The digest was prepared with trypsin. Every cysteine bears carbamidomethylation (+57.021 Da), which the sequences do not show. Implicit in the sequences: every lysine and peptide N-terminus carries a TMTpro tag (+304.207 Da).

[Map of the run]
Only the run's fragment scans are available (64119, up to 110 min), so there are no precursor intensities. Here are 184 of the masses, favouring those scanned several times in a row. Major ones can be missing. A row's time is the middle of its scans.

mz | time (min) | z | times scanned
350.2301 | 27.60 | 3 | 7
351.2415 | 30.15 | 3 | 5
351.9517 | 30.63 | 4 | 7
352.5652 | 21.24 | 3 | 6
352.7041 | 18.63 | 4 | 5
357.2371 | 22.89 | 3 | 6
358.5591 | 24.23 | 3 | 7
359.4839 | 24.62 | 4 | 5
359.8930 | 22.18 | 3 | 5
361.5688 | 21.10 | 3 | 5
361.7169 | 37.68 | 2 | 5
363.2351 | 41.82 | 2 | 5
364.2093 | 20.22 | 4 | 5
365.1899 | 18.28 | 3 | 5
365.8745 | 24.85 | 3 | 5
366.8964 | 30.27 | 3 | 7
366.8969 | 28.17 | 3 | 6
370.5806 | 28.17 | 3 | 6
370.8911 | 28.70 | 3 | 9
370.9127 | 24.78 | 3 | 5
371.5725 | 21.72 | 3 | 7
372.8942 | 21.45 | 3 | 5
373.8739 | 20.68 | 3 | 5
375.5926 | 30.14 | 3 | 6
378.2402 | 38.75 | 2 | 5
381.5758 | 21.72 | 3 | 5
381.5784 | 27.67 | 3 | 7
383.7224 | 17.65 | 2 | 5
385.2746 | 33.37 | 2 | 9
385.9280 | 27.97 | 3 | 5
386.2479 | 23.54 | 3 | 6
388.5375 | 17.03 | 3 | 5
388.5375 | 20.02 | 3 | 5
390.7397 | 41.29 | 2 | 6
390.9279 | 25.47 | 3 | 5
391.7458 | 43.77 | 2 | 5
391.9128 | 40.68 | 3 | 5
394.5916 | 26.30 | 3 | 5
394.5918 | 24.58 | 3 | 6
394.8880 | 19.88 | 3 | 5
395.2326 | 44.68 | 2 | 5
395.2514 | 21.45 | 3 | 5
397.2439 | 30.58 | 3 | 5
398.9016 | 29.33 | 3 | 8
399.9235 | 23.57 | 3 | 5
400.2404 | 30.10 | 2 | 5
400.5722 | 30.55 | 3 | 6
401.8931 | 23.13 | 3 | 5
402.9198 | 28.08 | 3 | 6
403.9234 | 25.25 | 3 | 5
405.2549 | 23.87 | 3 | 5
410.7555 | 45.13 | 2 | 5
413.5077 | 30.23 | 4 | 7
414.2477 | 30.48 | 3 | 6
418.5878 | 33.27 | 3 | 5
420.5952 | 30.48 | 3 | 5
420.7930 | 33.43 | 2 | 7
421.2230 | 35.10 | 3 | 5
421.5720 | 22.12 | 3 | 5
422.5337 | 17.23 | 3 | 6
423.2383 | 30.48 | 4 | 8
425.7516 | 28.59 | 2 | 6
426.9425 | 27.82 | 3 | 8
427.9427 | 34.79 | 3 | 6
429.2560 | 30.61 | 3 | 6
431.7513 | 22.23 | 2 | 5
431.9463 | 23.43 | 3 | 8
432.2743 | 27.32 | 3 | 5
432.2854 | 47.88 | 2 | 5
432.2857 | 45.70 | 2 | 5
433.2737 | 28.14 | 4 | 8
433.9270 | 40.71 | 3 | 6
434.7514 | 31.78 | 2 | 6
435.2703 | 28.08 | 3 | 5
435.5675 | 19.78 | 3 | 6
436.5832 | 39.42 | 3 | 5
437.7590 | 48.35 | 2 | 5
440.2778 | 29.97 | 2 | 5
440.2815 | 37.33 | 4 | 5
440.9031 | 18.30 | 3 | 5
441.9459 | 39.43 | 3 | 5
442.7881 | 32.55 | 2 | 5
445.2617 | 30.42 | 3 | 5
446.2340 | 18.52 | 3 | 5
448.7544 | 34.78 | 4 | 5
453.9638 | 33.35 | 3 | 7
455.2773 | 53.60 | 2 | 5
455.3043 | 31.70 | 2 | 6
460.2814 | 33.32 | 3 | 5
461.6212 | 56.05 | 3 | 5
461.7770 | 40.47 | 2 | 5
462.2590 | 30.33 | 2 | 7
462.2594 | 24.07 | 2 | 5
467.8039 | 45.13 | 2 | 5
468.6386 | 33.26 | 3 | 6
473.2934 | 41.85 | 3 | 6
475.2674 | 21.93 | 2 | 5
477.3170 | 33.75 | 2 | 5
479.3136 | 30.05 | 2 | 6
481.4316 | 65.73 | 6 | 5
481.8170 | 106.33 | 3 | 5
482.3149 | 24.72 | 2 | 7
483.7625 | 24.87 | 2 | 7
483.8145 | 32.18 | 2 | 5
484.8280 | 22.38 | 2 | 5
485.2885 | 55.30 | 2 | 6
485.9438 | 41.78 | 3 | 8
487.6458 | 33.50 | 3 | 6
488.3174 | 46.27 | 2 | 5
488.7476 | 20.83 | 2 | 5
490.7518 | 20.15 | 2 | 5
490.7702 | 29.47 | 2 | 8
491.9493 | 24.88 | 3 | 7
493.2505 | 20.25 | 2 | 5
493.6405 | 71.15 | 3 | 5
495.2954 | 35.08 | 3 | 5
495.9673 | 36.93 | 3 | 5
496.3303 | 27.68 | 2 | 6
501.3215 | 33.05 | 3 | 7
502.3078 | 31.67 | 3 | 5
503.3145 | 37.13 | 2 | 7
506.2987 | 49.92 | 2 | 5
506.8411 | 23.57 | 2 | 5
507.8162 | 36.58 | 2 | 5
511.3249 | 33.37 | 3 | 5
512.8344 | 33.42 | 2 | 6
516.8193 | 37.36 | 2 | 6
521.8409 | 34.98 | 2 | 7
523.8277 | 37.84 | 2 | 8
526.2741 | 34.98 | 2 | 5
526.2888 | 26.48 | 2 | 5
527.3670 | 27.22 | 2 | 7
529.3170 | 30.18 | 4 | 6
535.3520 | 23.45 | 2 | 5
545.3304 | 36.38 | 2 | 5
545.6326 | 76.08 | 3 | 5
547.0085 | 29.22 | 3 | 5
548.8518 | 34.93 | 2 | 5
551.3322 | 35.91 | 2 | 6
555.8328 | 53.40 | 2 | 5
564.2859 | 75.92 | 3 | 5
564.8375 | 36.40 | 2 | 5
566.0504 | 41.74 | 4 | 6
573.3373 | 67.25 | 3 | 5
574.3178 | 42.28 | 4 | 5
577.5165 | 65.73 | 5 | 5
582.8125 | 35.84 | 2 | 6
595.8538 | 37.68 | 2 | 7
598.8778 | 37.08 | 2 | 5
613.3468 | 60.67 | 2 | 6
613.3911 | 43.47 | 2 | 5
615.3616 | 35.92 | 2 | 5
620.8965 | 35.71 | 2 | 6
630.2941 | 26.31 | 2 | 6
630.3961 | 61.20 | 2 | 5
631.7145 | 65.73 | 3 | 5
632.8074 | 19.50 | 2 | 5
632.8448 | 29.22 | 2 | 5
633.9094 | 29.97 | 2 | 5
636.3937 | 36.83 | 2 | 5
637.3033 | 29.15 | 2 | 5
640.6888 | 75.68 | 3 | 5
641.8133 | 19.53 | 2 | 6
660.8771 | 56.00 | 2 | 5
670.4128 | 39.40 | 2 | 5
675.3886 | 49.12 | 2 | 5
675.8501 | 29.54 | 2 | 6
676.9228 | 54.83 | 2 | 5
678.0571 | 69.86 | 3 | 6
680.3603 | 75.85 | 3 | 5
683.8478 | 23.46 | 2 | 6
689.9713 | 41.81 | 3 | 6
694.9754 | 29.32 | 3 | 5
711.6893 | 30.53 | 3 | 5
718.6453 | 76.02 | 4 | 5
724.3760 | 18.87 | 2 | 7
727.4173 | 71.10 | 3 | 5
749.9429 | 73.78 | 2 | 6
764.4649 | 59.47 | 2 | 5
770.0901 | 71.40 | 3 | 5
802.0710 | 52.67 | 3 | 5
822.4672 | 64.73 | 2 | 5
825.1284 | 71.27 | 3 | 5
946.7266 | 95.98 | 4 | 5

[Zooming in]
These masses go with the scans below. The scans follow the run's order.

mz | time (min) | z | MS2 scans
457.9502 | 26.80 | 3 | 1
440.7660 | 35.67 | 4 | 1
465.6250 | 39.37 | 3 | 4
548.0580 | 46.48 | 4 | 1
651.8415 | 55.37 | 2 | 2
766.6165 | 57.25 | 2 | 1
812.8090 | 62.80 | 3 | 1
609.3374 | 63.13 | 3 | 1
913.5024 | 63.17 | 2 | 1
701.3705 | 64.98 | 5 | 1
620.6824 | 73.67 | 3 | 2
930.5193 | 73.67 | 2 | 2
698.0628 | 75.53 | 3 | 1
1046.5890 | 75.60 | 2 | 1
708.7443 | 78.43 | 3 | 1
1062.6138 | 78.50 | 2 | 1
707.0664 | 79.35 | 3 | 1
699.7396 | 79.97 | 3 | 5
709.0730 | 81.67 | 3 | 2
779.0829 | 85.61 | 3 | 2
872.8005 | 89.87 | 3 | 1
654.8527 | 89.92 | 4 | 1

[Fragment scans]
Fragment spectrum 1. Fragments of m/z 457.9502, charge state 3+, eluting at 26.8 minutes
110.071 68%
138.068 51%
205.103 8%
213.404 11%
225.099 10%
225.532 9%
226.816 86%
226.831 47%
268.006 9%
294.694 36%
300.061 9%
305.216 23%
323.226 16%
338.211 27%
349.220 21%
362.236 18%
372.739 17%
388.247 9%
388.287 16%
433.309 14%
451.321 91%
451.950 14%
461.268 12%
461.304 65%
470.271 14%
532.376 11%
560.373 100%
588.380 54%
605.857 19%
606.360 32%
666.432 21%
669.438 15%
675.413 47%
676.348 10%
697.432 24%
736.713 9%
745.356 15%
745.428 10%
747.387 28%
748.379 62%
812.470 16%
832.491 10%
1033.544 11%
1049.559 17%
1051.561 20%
Annotation:
451.321	y1
588.380	y2
294.694	y2(2+)
675.413	y3
338.211	y3(2+)
812.470	y4
362.236	b1
461.304	b2
560.373	b3
697.432	b4
349.220	b4(2+)
461.268	b6(2+)
433.309	a2
532.376	a3
669.438	a4
451.950	parent-H2O(3+)
225.099	internal HS
110.071	immonium H
305.216	cleaved tag
Proposed peptide: GVVHSHK (prob. 99%)

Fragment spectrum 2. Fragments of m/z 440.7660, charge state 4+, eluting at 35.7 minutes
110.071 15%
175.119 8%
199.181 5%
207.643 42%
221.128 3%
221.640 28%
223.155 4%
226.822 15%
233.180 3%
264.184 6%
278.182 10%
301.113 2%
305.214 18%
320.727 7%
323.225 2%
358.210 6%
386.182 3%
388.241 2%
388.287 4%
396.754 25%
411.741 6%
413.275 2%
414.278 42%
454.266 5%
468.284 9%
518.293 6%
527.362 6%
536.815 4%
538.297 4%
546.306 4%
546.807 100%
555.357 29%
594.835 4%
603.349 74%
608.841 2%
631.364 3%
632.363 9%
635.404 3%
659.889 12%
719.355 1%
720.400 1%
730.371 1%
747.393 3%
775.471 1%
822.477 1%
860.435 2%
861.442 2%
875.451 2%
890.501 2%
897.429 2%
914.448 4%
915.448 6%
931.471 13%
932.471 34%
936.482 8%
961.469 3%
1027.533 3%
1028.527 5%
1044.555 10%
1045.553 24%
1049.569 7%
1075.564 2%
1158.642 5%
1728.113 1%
Annotation:
175.119	y1
226.822	y3(3+)
396.754	y4(2+)
454.266	y5(2+)
518.293	y6(2+)
546.807	y7(2+)
603.349	y8(2+)
659.889	y9(2+)
221.640	b1(2+)
555.357	b2
278.182	b2(2+)
775.471	y4-NH3
388.241	y4-NH3(2+)
890.501	y5-NH3
538.297	y7-NH3(2+)
594.835	y8-NH3(2+)
414.278	a1
527.362	a2
301.113	internal GQD
110.071	immonium H
305.214	cleaved tag
Proposed peptide: HIIGQDNAKR (prob. 99%)

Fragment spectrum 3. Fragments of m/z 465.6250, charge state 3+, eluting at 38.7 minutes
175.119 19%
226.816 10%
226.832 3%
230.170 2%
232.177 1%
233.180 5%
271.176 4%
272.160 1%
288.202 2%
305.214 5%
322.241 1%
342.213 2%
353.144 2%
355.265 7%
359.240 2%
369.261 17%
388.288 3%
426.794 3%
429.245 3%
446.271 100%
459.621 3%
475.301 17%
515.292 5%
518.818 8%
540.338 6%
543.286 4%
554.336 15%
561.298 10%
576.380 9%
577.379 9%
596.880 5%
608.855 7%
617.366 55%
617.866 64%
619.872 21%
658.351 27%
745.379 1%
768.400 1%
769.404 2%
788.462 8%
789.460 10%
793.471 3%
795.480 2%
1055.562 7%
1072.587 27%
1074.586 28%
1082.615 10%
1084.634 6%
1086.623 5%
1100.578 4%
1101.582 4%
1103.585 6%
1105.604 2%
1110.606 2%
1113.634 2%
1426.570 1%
Annotation:
175.119	y1
288.202	y2
359.240	y3
446.271	y4
561.298	y5
658.351	y6
369.261	b1(2+)
475.301	b3(2+)
518.818	b4(2+)
554.336	b5(2+)
271.176	y2-NH3
342.213	y3-NH3
429.245	y4-NH3
543.286	y5-H2O
459.621	parent-H2O(3+)
272.160	internal SAL
305.214	cleaved tag
Proposed peptide: KPN(deam)SALR (prob. 99%)

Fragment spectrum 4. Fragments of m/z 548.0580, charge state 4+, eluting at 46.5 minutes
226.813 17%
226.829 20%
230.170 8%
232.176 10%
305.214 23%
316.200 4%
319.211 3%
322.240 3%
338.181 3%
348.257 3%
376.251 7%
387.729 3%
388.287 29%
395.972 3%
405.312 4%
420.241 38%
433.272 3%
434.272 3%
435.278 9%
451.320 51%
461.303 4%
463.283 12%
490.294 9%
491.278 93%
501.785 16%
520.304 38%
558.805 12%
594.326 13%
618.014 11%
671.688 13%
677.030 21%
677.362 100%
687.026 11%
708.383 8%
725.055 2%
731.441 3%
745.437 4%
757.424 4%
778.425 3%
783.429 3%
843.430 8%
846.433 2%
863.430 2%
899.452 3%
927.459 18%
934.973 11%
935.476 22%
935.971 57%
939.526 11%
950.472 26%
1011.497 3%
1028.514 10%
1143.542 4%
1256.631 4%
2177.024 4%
Annotation:
338.181	y2
594.326	y7(2+)
708.383	y9(2+)
376.251	b1
490.294	b2
387.729	b4(2+)
501.785	b6(2+)
558.805	b7(2+)
618.014	b11(3+)
757.424	b4-NH3
348.257	a1
305.214	cleaved tag
Proposed peptide: ANQRLDNMATKYR (prob. 90%)

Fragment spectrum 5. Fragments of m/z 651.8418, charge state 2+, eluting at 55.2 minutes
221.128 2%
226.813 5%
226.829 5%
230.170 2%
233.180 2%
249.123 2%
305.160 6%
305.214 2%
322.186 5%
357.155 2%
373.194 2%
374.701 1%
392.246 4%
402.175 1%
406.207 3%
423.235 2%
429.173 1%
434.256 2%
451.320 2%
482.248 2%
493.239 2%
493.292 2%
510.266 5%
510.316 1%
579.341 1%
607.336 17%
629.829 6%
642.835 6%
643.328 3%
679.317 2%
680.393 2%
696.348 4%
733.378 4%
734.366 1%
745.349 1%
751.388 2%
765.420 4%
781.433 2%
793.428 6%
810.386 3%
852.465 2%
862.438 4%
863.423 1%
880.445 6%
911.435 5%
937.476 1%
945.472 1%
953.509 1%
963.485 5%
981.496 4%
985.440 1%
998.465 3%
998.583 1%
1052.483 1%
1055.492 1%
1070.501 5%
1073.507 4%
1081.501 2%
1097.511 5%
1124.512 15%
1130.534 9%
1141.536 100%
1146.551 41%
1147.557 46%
Annotation:
322.186	y2
423.235	y3
510.266	y4
696.348	y5
810.386	y6
911.435	y7
392.246	b1
493.292	b2
607.336	b3
880.445	b5
981.496	b6
305.160	y2-NH3
406.207	y3-NH3
493.239	y4-NH3
679.317	y5-NH3
862.438	b5-H2O
863.423	b5-NH3
963.485	b6-H2O
579.341	a3
642.835	parent-H2O(2+)
643.328	parent-NH3(2+)
402.175	internal TNW
305.214	cleaved tag
Proposed peptide: STNWSTFR (prob. 99%)

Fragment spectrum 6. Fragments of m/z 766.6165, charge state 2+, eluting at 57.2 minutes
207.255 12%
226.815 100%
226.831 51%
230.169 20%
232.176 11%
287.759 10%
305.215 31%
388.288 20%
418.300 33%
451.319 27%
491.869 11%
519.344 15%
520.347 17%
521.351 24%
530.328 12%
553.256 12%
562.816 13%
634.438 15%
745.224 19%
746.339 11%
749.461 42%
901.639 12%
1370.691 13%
Annotation: no assignments
Proposed peptide: unknown

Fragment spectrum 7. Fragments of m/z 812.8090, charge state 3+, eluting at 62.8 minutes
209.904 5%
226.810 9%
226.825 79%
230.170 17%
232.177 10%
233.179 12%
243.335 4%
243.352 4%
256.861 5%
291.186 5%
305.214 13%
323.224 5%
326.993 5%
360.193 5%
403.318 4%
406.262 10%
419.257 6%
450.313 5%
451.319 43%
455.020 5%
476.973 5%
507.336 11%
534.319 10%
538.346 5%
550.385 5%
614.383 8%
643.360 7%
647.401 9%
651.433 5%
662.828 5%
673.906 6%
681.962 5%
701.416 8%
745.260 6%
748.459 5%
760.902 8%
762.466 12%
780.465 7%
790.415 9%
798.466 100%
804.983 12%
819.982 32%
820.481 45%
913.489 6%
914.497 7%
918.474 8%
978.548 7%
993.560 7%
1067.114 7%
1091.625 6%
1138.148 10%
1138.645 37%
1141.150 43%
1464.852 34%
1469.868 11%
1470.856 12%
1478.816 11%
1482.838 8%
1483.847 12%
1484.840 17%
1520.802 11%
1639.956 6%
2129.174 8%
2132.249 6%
Annotation:
451.319	y1
614.383	y2
701.416	y3
798.466	y4
913.489	y5
780.465	y8(2+)
406.262	b1
534.319	b2
647.401	b3
748.459	b4
978.548	b6
1091.625	b7
762.466	b8(2+)
819.982	b9(2+)
993.560	b12(2+)
305.214	cleaved tag
820.481	b9(2+) M+1
914.497	y5 M+1
Proposed peptide: TQITETLKDPSYK (prob. 99%)

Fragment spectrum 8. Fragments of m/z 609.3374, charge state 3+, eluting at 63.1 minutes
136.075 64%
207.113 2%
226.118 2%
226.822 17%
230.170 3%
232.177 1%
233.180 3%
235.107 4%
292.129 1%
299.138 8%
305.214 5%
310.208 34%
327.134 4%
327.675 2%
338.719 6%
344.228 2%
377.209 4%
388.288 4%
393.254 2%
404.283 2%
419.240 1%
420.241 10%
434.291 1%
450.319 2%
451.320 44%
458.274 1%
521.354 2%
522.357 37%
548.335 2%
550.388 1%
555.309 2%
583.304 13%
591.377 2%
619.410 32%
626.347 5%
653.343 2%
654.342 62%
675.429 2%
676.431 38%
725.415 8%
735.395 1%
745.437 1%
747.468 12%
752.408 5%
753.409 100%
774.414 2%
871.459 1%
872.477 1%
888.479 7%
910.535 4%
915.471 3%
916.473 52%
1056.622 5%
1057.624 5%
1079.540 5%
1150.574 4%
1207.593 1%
Annotation:
451.320	y1
522.357	y2
619.410	y3
310.208	y3(2+)
676.431	y4
338.719	y4(2+)
747.468	y5
910.535	y6
420.241	b1
583.304	b2
654.342	b3
753.409	b4
916.473	b5
1079.540	b6
1150.574	b7
1207.593	b8
434.291	y1-NH3
735.395	b4-H2O
555.309	a2
626.347	a3
725.415	a4
888.479	a5
207.113	internal YA-CO
226.118	internal AGP
235.107	internal YA
292.129	internal YAG
299.138	internal YY-CO
327.134	internal YY
136.075	immonium Y
305.214	cleaved tag
Proposed peptide: DYAVYYAGPAK (prob. 99%)

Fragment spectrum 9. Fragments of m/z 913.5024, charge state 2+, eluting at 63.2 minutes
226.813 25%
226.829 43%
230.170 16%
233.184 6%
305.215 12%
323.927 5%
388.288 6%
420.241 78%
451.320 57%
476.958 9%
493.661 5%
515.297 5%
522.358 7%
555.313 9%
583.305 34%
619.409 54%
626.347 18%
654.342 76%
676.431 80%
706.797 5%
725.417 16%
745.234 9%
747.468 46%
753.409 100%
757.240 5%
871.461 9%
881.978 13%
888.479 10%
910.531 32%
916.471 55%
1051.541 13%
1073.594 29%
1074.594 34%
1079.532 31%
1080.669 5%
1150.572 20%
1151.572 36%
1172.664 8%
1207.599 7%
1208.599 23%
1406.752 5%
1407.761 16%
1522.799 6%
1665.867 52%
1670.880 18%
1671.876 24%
Same neutral mass as scan 8, in a different charge state and at about the same time. Shared peaks include that scan's b7, b8, y1, y2, y3, y4, y5 and y6.
Annotation:
451.320	y1
522.358	y2
619.409	y3
676.431	y4
747.468	y5
910.531	y6
1073.594	y7
1172.664	y8
1406.752	y10
420.241	b1
583.305	b2
654.342	b3
753.409	b4
916.471	b5
1079.532	b6
1150.572	b7
1207.599	b8
555.313	a2
626.347	a3
725.417	a4
888.479	a5
1051.541	a6
305.215	cleaved tag
1074.594	y7 M+1
Proposed peptide: DYAVYYAGPAK (prob. 99%)

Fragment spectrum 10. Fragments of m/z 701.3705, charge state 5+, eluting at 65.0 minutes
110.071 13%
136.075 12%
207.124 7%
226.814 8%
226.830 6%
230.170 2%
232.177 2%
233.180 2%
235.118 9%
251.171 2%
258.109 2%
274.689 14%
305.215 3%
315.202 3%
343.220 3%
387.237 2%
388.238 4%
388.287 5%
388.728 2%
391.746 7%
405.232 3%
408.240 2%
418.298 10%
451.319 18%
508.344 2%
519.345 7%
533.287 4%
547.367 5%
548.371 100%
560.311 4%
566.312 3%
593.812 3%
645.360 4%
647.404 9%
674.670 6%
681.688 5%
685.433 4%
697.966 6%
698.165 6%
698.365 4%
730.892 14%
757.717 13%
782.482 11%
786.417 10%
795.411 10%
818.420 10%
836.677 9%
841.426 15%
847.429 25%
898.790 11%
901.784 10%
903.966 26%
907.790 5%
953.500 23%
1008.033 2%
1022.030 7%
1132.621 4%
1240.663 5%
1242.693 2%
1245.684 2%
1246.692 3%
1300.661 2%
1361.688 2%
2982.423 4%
Annotation:
451.319	y1
548.371	y2
274.689	y2(2+)
685.433	y3
343.220	y3(2+)
782.482	y4
391.746	y4(2+)
560.311	y7(2+)
645.360	y9(2+)
730.892	y11(2+)
533.287	y12(3+)
566.312	y13(3+)
418.298	b1
519.345	b2
647.404	b3
1132.621	b7
903.966	b12(2+)
953.500	b13(2+)
1022.030	b14(2+)
681.688	b14(3+)
757.717	b17(3+)
795.411	b18(3+)
907.790	b21(3+)
697.966	parent-NH3(5+)
207.124	internal PH-CO
235.118	internal PH
258.109	internal QE
110.071	immonium H
136.075	immonium Y
305.215	cleaved tag
698.165	parent-NH3(5+) M+1
698.365	parent-NH3(5+) M+2
Proposed peptide: LTQEQLDNFRQEVHGNGLSSYPHPK (prob. 99%)

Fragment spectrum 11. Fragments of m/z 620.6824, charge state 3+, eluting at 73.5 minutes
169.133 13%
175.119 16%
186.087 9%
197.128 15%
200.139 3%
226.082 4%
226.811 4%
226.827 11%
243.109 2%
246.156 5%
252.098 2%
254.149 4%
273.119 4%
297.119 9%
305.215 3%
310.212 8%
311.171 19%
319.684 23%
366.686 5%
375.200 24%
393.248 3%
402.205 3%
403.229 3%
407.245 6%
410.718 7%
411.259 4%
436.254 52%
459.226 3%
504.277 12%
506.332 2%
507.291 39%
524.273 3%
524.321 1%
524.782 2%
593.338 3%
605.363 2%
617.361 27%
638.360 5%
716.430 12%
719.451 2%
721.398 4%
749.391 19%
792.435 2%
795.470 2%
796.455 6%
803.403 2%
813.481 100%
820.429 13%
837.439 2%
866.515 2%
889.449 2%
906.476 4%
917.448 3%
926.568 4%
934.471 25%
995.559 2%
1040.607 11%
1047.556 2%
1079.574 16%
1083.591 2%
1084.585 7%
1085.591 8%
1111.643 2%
Annotation:
175.119	y1
403.229	y3
504.277	y4
617.361	y5
716.430	y6
813.481	y7
407.245	y7(2+)
926.568	y8
1040.607	y9
1111.643	y10
436.254	b1
507.291	b2
749.391	b4
820.429	b5
934.471	b6
1047.556	b7
273.119	y2-NH3
795.470	y7-H2O
796.455	y7-NH3
803.403	b5-NH3
917.448	b6-NH3
593.338	a3
721.398	a4
792.435	a5
906.476	a6
169.133	internal PV-CO
186.087	internal AN
197.128	internal PV
243.109	internal NQ
310.212	internal IPV
411.259	internal PVIT
305.215	cleaved tag
Proposed peptide: MANQANIPVITLDR (prob. 99%)

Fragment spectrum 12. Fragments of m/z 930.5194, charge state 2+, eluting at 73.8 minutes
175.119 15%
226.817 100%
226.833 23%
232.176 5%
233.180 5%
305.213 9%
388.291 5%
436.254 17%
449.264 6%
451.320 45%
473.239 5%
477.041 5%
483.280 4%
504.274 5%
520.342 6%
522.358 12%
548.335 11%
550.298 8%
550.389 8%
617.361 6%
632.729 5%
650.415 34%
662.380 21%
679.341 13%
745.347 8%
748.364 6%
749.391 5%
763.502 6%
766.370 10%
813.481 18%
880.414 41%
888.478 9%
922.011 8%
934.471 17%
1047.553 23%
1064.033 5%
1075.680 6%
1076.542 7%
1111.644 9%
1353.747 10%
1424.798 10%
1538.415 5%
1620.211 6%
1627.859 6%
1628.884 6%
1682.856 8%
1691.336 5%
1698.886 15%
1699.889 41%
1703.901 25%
The same neutral mass as scan 11, at another charge and at about the same time. Shared peaks include scan 11's b4, b6, b7, y1, y4, y5, y7 and y10.
Annotation:
175.119	y1
504.274	y4
617.361	y5
813.481	y7
1111.644	y10
1353.747	y12
436.254	b1
749.391	b4
934.471	b6
1047.553	b7
922.011	parent-NH3(2+)
305.213	cleaved tag
Proposed peptide: MANQANIPVITLDR (prob. 99%)

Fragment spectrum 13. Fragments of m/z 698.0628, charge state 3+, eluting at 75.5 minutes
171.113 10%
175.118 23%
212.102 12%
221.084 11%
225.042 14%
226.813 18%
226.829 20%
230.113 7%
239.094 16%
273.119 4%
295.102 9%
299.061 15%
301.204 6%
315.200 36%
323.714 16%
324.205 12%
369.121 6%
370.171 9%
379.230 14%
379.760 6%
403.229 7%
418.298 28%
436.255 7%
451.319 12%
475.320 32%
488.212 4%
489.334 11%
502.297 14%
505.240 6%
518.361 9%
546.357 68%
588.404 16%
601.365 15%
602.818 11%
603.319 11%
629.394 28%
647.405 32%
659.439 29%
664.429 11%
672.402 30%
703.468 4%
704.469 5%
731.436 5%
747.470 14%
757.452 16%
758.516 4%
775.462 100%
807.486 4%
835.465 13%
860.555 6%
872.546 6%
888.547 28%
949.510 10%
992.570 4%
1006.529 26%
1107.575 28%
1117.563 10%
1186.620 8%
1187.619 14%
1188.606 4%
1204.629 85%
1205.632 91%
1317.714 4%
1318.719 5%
Annotation:
175.118	y1
403.229	y3
502.297	y4
601.365	y5
672.402	y6
835.465	y7
949.510	y8
1006.529	y9
1107.575	y10
1204.629	y11
602.818	y11(2+)
1317.714	y12
418.298	b1
475.320	b2
546.357	b3
647.405	b4
775.462	b5
888.547	b6
273.119	y2-NH3
1186.620	y11-H2O
629.394	b4-H2O
757.452	b5-H2O
518.361	a3
747.470	a5
860.555	a6
171.113	internal AV
212.102	internal TQ-H2O
230.113	internal TQ
370.171	internal PTGN
603.319	y11(2+) M+1
1205.632	y11 M+1
1318.719	y12 M+1
Proposed peptide: LGATQLPTGNYAVVIDR (prob. 99%)
Likely co-fragmented peptide: ALVAVNLASEEPYHNALNEK/4 at m/z 698.39, with y1 451.319, b2 489.334, b3 588.404, b4 659.439, y4 807.486, b6 872.546, y6 992.570

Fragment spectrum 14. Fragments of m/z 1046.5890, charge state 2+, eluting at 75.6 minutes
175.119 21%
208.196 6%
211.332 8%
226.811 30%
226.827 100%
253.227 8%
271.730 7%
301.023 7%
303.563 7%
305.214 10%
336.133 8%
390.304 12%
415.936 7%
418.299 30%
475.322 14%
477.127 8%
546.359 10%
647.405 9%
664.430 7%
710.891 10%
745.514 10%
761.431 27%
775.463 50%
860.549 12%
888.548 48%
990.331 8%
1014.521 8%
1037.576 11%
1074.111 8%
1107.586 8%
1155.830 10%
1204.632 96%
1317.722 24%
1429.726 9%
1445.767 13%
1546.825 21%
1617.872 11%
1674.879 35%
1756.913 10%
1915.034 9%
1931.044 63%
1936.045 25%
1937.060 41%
The same neutral mass as scan 13, at another charge and at about the same time. Shared peaks include scan 13's b3, b4, b5, b6, y1, y10, y11 and y12.
Annotation:
175.119	y1
1107.586	y10
1204.632	y11
1317.722	y12
1445.767	y13
1546.825	y14
1617.872	y15
1674.879	y16
418.299	b1
475.322	b2
546.359	b3
647.405	b4
775.463	b5
888.548	b6
390.304	a1
860.549	a6
1037.576	parent-H2O(2+)
305.214	cleaved tag
Proposed peptide: LGATQLPTGNYAVVIDR (prob. 99%)

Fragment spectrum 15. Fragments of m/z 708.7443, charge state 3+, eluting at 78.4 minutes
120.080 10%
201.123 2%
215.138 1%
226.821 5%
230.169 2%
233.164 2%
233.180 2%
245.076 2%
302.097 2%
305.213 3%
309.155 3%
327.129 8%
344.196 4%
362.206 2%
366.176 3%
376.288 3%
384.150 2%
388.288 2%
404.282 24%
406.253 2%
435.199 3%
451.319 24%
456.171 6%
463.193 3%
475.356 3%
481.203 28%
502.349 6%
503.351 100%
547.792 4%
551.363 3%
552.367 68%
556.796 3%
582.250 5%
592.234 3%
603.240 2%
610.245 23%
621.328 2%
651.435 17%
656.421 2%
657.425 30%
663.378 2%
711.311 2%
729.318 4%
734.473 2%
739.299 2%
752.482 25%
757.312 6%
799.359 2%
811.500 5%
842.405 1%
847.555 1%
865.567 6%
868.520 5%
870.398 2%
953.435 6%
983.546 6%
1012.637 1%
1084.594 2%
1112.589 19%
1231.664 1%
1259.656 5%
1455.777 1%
Annotation:
451.319	y1
552.367	y2
651.435	y3
752.482	y4
865.567	y5
1012.637	y6
404.282	b1
503.351	b2
657.425	b4
811.500	b6
868.520	b7
983.546	b8
1112.589	b9
1259.656	b10
734.473	y4-H2O
847.555	y5-H2O
1455.777	b12-H2O
376.288	a1
475.356	a2
1084.594	a9
1231.664	a10
201.123	internal TV
215.138	internal LT
245.076	internal DE
302.097	internal GDE
309.155	internal PGPG
327.129	internal PGGD
344.196	internal FLT-H2O
362.206	internal FLT
366.176	internal PGPGG
456.171	internal PGGDE
481.203	internal PGPGGD
603.240	internal PGGDEF
120.080	immonium F
305.213	cleaved tag
Proposed peptide: VVPGPGGDEFLTVTK (prob. 99%)

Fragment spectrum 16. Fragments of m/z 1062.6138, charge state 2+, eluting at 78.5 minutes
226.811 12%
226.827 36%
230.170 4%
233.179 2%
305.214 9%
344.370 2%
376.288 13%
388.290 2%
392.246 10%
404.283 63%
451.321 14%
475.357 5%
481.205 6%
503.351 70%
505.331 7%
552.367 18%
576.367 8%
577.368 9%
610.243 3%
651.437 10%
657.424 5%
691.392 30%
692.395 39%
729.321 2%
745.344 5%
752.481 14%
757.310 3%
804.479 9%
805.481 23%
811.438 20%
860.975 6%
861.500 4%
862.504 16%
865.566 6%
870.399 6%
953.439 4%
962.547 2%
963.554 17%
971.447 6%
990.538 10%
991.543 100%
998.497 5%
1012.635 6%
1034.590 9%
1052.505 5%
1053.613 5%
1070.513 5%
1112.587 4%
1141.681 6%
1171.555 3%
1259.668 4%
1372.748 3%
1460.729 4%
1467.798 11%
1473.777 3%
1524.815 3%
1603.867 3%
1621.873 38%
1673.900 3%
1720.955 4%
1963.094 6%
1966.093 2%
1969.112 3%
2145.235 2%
The same neutral mass as scan 15, in a different charge state and at about the same time. Shared peaks include that scan's b9, b10, y1, y2, y3, y4, y5 and y6.
Annotation:
451.321	y1
552.367	y2
651.437	y3
752.481	y4
865.566	y5
1012.635	y6
1141.681	y7
1467.798	y11
1524.815	y12
1621.873	y13
811.438	y13(2+)
1720.955	y14
860.975	y14(2+)
404.283	b1
503.351	b2
657.424	b4
1112.587	b9
1259.668	b10
1372.748	b11
1473.777	b12
1673.900	b14
1603.867	y13-H2O
376.288	a1
475.357	a2
1053.613	parent-H2O(2+)
481.205	internal PGPGGD
305.214	cleaved tag
Proposed peptide: VVPGPGGDEFLTVTK (prob. 99%)

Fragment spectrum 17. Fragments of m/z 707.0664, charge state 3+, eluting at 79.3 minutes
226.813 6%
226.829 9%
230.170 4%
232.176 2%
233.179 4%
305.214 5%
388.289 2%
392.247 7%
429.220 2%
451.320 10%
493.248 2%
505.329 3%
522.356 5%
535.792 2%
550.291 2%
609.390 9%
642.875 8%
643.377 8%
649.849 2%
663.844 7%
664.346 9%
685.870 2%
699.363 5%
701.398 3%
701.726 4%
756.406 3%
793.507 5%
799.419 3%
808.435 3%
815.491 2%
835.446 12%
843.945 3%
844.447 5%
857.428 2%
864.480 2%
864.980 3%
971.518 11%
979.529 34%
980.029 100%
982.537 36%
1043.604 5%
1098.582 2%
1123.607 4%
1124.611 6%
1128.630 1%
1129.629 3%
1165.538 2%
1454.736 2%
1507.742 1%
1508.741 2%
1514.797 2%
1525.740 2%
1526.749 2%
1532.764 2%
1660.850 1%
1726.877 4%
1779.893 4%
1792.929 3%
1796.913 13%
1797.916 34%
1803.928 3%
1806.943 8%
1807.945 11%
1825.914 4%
Annotation:
451.320	y1
522.356	y2
609.390	y3
793.507	y5
864.480	y13(2+)
392.247	b1
505.329	b2
857.428	b5
1098.582	b7
799.419	y12-NH3(2+)
701.398	parent-NH3(3+)
305.214	cleaved tag
701.726	parent-NH3(3+) M+1
Proposed peptide: SLTNDQIVEALSAK + a sodium ion in place of a proton (+21.982 Da) (site open) (prob. 40%); else other (prob. 60%)

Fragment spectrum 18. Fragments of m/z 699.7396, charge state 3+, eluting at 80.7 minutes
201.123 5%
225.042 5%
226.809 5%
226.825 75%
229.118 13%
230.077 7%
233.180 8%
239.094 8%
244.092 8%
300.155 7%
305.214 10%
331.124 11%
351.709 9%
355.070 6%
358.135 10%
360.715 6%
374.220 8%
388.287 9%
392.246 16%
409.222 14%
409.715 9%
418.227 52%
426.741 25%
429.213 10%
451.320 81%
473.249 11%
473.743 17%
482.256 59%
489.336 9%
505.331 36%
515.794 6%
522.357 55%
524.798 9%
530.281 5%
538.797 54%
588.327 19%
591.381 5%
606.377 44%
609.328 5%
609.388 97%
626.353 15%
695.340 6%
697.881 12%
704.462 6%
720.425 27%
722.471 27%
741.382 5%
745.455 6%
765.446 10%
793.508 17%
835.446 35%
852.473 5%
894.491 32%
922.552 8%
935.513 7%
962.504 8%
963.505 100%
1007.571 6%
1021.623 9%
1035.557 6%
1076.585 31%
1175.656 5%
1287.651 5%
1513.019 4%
Annotation:
451.320	y1
522.357	y2
609.388	y3
722.471	y4
793.508	y5
922.552	y6
1021.623	y7
392.246	b1
505.331	b2
606.377	b3
720.425	b4
835.446	b5
963.505	b6
1076.585	b7
1175.656	b8
591.381	y3-H2O
704.462	y4-H2O
935.513	a6
201.123	internal LS
229.118	internal VE
230.077	internal ND
244.092	internal DQ
300.155	internal VEA
331.124	internal TND
358.135	internal NDQ
305.214	cleaved tag
Proposed peptide: SLTNDQIVEALSAK (prob. 99%)

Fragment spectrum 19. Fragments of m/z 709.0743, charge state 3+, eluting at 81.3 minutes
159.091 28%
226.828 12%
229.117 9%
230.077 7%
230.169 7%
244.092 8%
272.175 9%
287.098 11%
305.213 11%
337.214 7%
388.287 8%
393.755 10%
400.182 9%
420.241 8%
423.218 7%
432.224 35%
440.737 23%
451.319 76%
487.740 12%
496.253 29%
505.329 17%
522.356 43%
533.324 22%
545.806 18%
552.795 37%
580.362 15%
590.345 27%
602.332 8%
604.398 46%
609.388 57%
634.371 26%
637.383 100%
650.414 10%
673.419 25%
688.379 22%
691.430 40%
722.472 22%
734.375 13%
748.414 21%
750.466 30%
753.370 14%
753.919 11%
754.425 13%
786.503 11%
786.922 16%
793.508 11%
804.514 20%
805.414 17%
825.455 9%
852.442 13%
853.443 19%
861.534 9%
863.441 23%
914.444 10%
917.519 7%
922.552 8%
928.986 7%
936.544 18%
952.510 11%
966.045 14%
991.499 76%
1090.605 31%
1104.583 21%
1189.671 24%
Relative to scan 18, the neutral mass is about 28.00 Da heavier. Shared peaks include scan 18's y1, y2, y3, y4, y5 and y6. Moved by the same mass: that scan's b1 to 420.241, b2 to 533.324, b3 to 634.371, b4 to 748.414, b5 to 863.441.
Annotation:
451.319	y1
522.356	y2
609.388	y3
722.472	y4
793.508	y5
922.552	y6
420.241	b1
533.324	b2
634.371	b3
748.414	b4
863.441	b5
991.499	b6
1104.583	b7
505.329	a2
305.213	cleaved tag
Proposed peptide: S(fo)LTNDQIVEALSAK (prob. 90%)

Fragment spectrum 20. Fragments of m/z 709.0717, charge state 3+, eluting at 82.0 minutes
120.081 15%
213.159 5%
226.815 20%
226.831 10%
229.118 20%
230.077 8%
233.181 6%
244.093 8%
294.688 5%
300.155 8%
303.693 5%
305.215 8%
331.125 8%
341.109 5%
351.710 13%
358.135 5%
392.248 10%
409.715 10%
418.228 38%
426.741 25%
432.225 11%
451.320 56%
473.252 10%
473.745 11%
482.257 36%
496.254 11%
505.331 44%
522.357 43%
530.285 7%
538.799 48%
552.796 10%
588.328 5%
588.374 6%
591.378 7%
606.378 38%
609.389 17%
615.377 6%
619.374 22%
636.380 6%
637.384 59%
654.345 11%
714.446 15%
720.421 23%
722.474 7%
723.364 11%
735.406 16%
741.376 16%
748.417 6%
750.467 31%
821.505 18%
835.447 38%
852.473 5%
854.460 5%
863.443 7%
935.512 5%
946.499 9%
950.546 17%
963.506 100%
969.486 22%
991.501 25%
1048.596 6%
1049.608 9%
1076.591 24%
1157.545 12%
Relative to scan 18, the neutral mass is about 28.00 Da heavier. The peaks in common include scan 18's b2, b3, b4, b5, b6, b7, y1 and y2. Moved by the same mass: that scan's y3 to 637.384, y4 to 750.467, y5 to 821.505, y6 to 950.546, y7 to 1049.608.
Annotation:
451.320	y1
522.357	y2
637.384	y3
750.467	y4
821.505	y5
950.546	y6
1049.608	y7
392.248	b1
505.331	b2
606.378	b3
720.421	b4
835.447	b5
963.506	b6
1076.591	b7
619.374	y3-H2O
935.512	a6
1048.596	a7
213.159	internal IV
229.118	internal VE
230.077	internal ND
244.093	internal DQ
300.155	internal VEA
331.125	internal TND
358.135	internal NDQ
305.215	cleaved tag
Proposed peptide: SLTNDQIVEALS(fo)AK (prob. 90%)

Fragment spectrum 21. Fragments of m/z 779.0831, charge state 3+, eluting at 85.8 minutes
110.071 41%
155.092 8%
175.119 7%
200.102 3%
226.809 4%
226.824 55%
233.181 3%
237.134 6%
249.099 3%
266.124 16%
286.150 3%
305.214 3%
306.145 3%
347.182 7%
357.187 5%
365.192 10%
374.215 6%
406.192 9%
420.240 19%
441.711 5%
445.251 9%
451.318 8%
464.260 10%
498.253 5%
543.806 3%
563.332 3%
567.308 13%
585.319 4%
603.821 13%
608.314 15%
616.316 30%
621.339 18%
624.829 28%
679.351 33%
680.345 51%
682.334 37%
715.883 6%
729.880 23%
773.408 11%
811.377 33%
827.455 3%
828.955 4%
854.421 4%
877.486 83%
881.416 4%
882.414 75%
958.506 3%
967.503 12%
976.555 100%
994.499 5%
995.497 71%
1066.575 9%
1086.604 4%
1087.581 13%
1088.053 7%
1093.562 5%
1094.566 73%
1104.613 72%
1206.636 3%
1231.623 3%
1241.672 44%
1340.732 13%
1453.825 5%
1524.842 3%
Annotation:
175.119	y1
374.215	y4
445.251	y5
608.314	y6
679.351	y7
877.486	y9
976.555	y10
1104.613	y11
1241.672	y12
621.339	y12(2+)
1340.732	y13
1453.825	y14
827.455	y16(2+)
958.506	y18(2+)
420.240	b1
567.308	b2
682.334	b3
811.377	b4
882.414	b5
995.497	b6
1094.566	b7
1231.623	b8
616.316	b8(2+)
680.345	b9(2+)
729.880	b10(2+)
828.955	b12(2+)
286.150	y3-NH3
357.187	y4-NH3
1087.581	y11-NH3
854.421	a5
967.503	a6
1066.575	a7
773.408	parent-NH3(3+)
200.102	internal AAG
237.134	internal VH
266.124	internal HQ
306.145	internal AYA
365.192	internal VHQ
464.260	internal VHQV
110.071	immonium H
305.214	cleaved tag
Proposed peptide: DFN(deam)EALVHQVVVAYAAGAR (prob. 99%)

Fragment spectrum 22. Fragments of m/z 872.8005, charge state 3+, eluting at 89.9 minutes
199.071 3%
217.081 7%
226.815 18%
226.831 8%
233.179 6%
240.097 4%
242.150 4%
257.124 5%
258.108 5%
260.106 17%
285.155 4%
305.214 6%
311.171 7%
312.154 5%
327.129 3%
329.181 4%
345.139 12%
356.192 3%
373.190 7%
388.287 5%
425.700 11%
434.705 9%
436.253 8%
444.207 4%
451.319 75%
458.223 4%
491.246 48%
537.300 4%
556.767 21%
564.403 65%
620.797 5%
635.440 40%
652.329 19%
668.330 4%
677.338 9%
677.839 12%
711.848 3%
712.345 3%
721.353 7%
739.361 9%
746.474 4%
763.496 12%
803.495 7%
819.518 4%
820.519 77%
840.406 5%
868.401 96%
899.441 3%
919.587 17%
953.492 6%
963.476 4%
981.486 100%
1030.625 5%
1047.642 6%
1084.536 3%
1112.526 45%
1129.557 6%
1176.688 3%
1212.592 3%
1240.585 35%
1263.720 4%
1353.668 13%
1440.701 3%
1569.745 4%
Annotation:
451.319	y1
564.403	y2
635.440	y3
763.496	y4
820.519	y5
919.587	y6
1047.642	y7
1176.688	y8
1263.720	y9
436.253	b1
537.300	b2
652.329	b3
739.361	b4
868.401	b5
981.486	b6
1112.526	b7
1240.585	b8
1353.668	b9
1440.701	b10
1569.745	b11
746.474	y4-NH3
803.495	y5-NH3
1030.625	y7-NH3
721.353	b4-H2O
963.476	b6-H2O
840.406	a5
953.492	a6
1084.536	a7
1212.592	a8
199.071	internal TD-H2O
217.081	internal TD
240.097	internal EQ-H2O
242.150	internal QL
257.124	internal GQA
258.108	internal EQ
260.106	internal MQ
285.155	internal QVG
311.171	internal QLS-H2O
327.129	internal SEQ-H2O
329.181	internal QLS
345.139	internal SEQ
356.192	internal VGQA
373.190	internal LMQ
444.207	internal SEQV
458.223	internal QLSE
305.214	cleaved tag
Proposed peptide: MTDSELMQLSEQVGQALK (prob. 99%)

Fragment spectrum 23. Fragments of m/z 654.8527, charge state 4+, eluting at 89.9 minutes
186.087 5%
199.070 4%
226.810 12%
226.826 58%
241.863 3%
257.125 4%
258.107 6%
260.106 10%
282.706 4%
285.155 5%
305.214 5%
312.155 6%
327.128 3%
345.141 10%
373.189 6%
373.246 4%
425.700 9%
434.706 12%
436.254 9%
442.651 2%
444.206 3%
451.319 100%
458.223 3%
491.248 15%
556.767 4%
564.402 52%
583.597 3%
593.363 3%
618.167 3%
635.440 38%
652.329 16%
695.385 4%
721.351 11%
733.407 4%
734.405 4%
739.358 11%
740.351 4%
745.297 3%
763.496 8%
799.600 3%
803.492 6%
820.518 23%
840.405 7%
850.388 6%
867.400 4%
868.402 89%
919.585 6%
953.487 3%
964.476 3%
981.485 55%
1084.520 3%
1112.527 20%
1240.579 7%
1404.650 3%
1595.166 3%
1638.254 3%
The same neutral mass as scan 22, at another charge and at about the same time. Shared peaks include that scan's b7, b8, y1, y2, y3, y4, y5 and y6.
Annotation:
451.319	y1
564.402	y2
282.706	y2(2+)
635.440	y3
763.496	y4
820.518	y5
919.585	y6
436.254	b1
652.329	b3
739.358	b4
868.402	b5
981.485	b6
1112.527	b7
1240.579	b8
803.492	y5-NH3
721.351	b4-H2O
850.388	b5-H2O
840.405	a5
953.487	a6
186.087	internal GQ
257.125	internal GQA
258.107	internal EQ
260.106	internal MQ
285.155	internal QVG
327.128	internal SEQ-H2O
345.141	internal SEQ
373.189	internal LMQ
444.206	internal SEQV
458.223	internal QLSE
305.214	cleaved tag
Proposed peptide: MTDSELMQLSEQVGQALK (prob. 99%)

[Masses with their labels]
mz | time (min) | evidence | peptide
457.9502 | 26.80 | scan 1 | GVVHSHK
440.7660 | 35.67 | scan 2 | HIIGQDNAKR
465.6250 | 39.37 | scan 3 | KPN(deam)SALR
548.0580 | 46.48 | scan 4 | ANQRLDNMATKYR
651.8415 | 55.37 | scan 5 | STNWSTFR
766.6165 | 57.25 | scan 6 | unknown
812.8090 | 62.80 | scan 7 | TQITETLKDPSYK
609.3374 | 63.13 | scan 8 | DYAVYYAGPAK
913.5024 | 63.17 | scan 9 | DYAVYYAGPAK
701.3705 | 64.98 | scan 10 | LTQEQLDNFRQEVHGNGLSSYPHPK
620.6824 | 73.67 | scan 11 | MANQANIPVITLDR
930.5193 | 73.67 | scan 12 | MANQANIPVITLDR
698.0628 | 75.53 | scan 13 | LGATQLPTGNYAVVIDR
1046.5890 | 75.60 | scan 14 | LGATQLPTGNYAVVIDR
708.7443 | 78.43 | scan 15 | VVPGPGGDEFLTVTK
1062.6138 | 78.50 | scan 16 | VVPGPGGDEFLTVTK
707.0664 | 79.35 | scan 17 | SLTNDQIVEALSAK with a sodium ion in place of a proton (+21.982 Da); the site is not settled (only a guess)
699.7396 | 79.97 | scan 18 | SLTNDQIVEALSAK
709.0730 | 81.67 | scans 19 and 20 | SLTNDQIVEALS(fo)AK
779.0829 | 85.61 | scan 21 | DFN(deam)EALVHQVVVAYAAGAR
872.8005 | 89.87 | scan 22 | MTDSELMQLSEQVGQALK
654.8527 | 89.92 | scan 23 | MTDSELMQLSEQVGQALK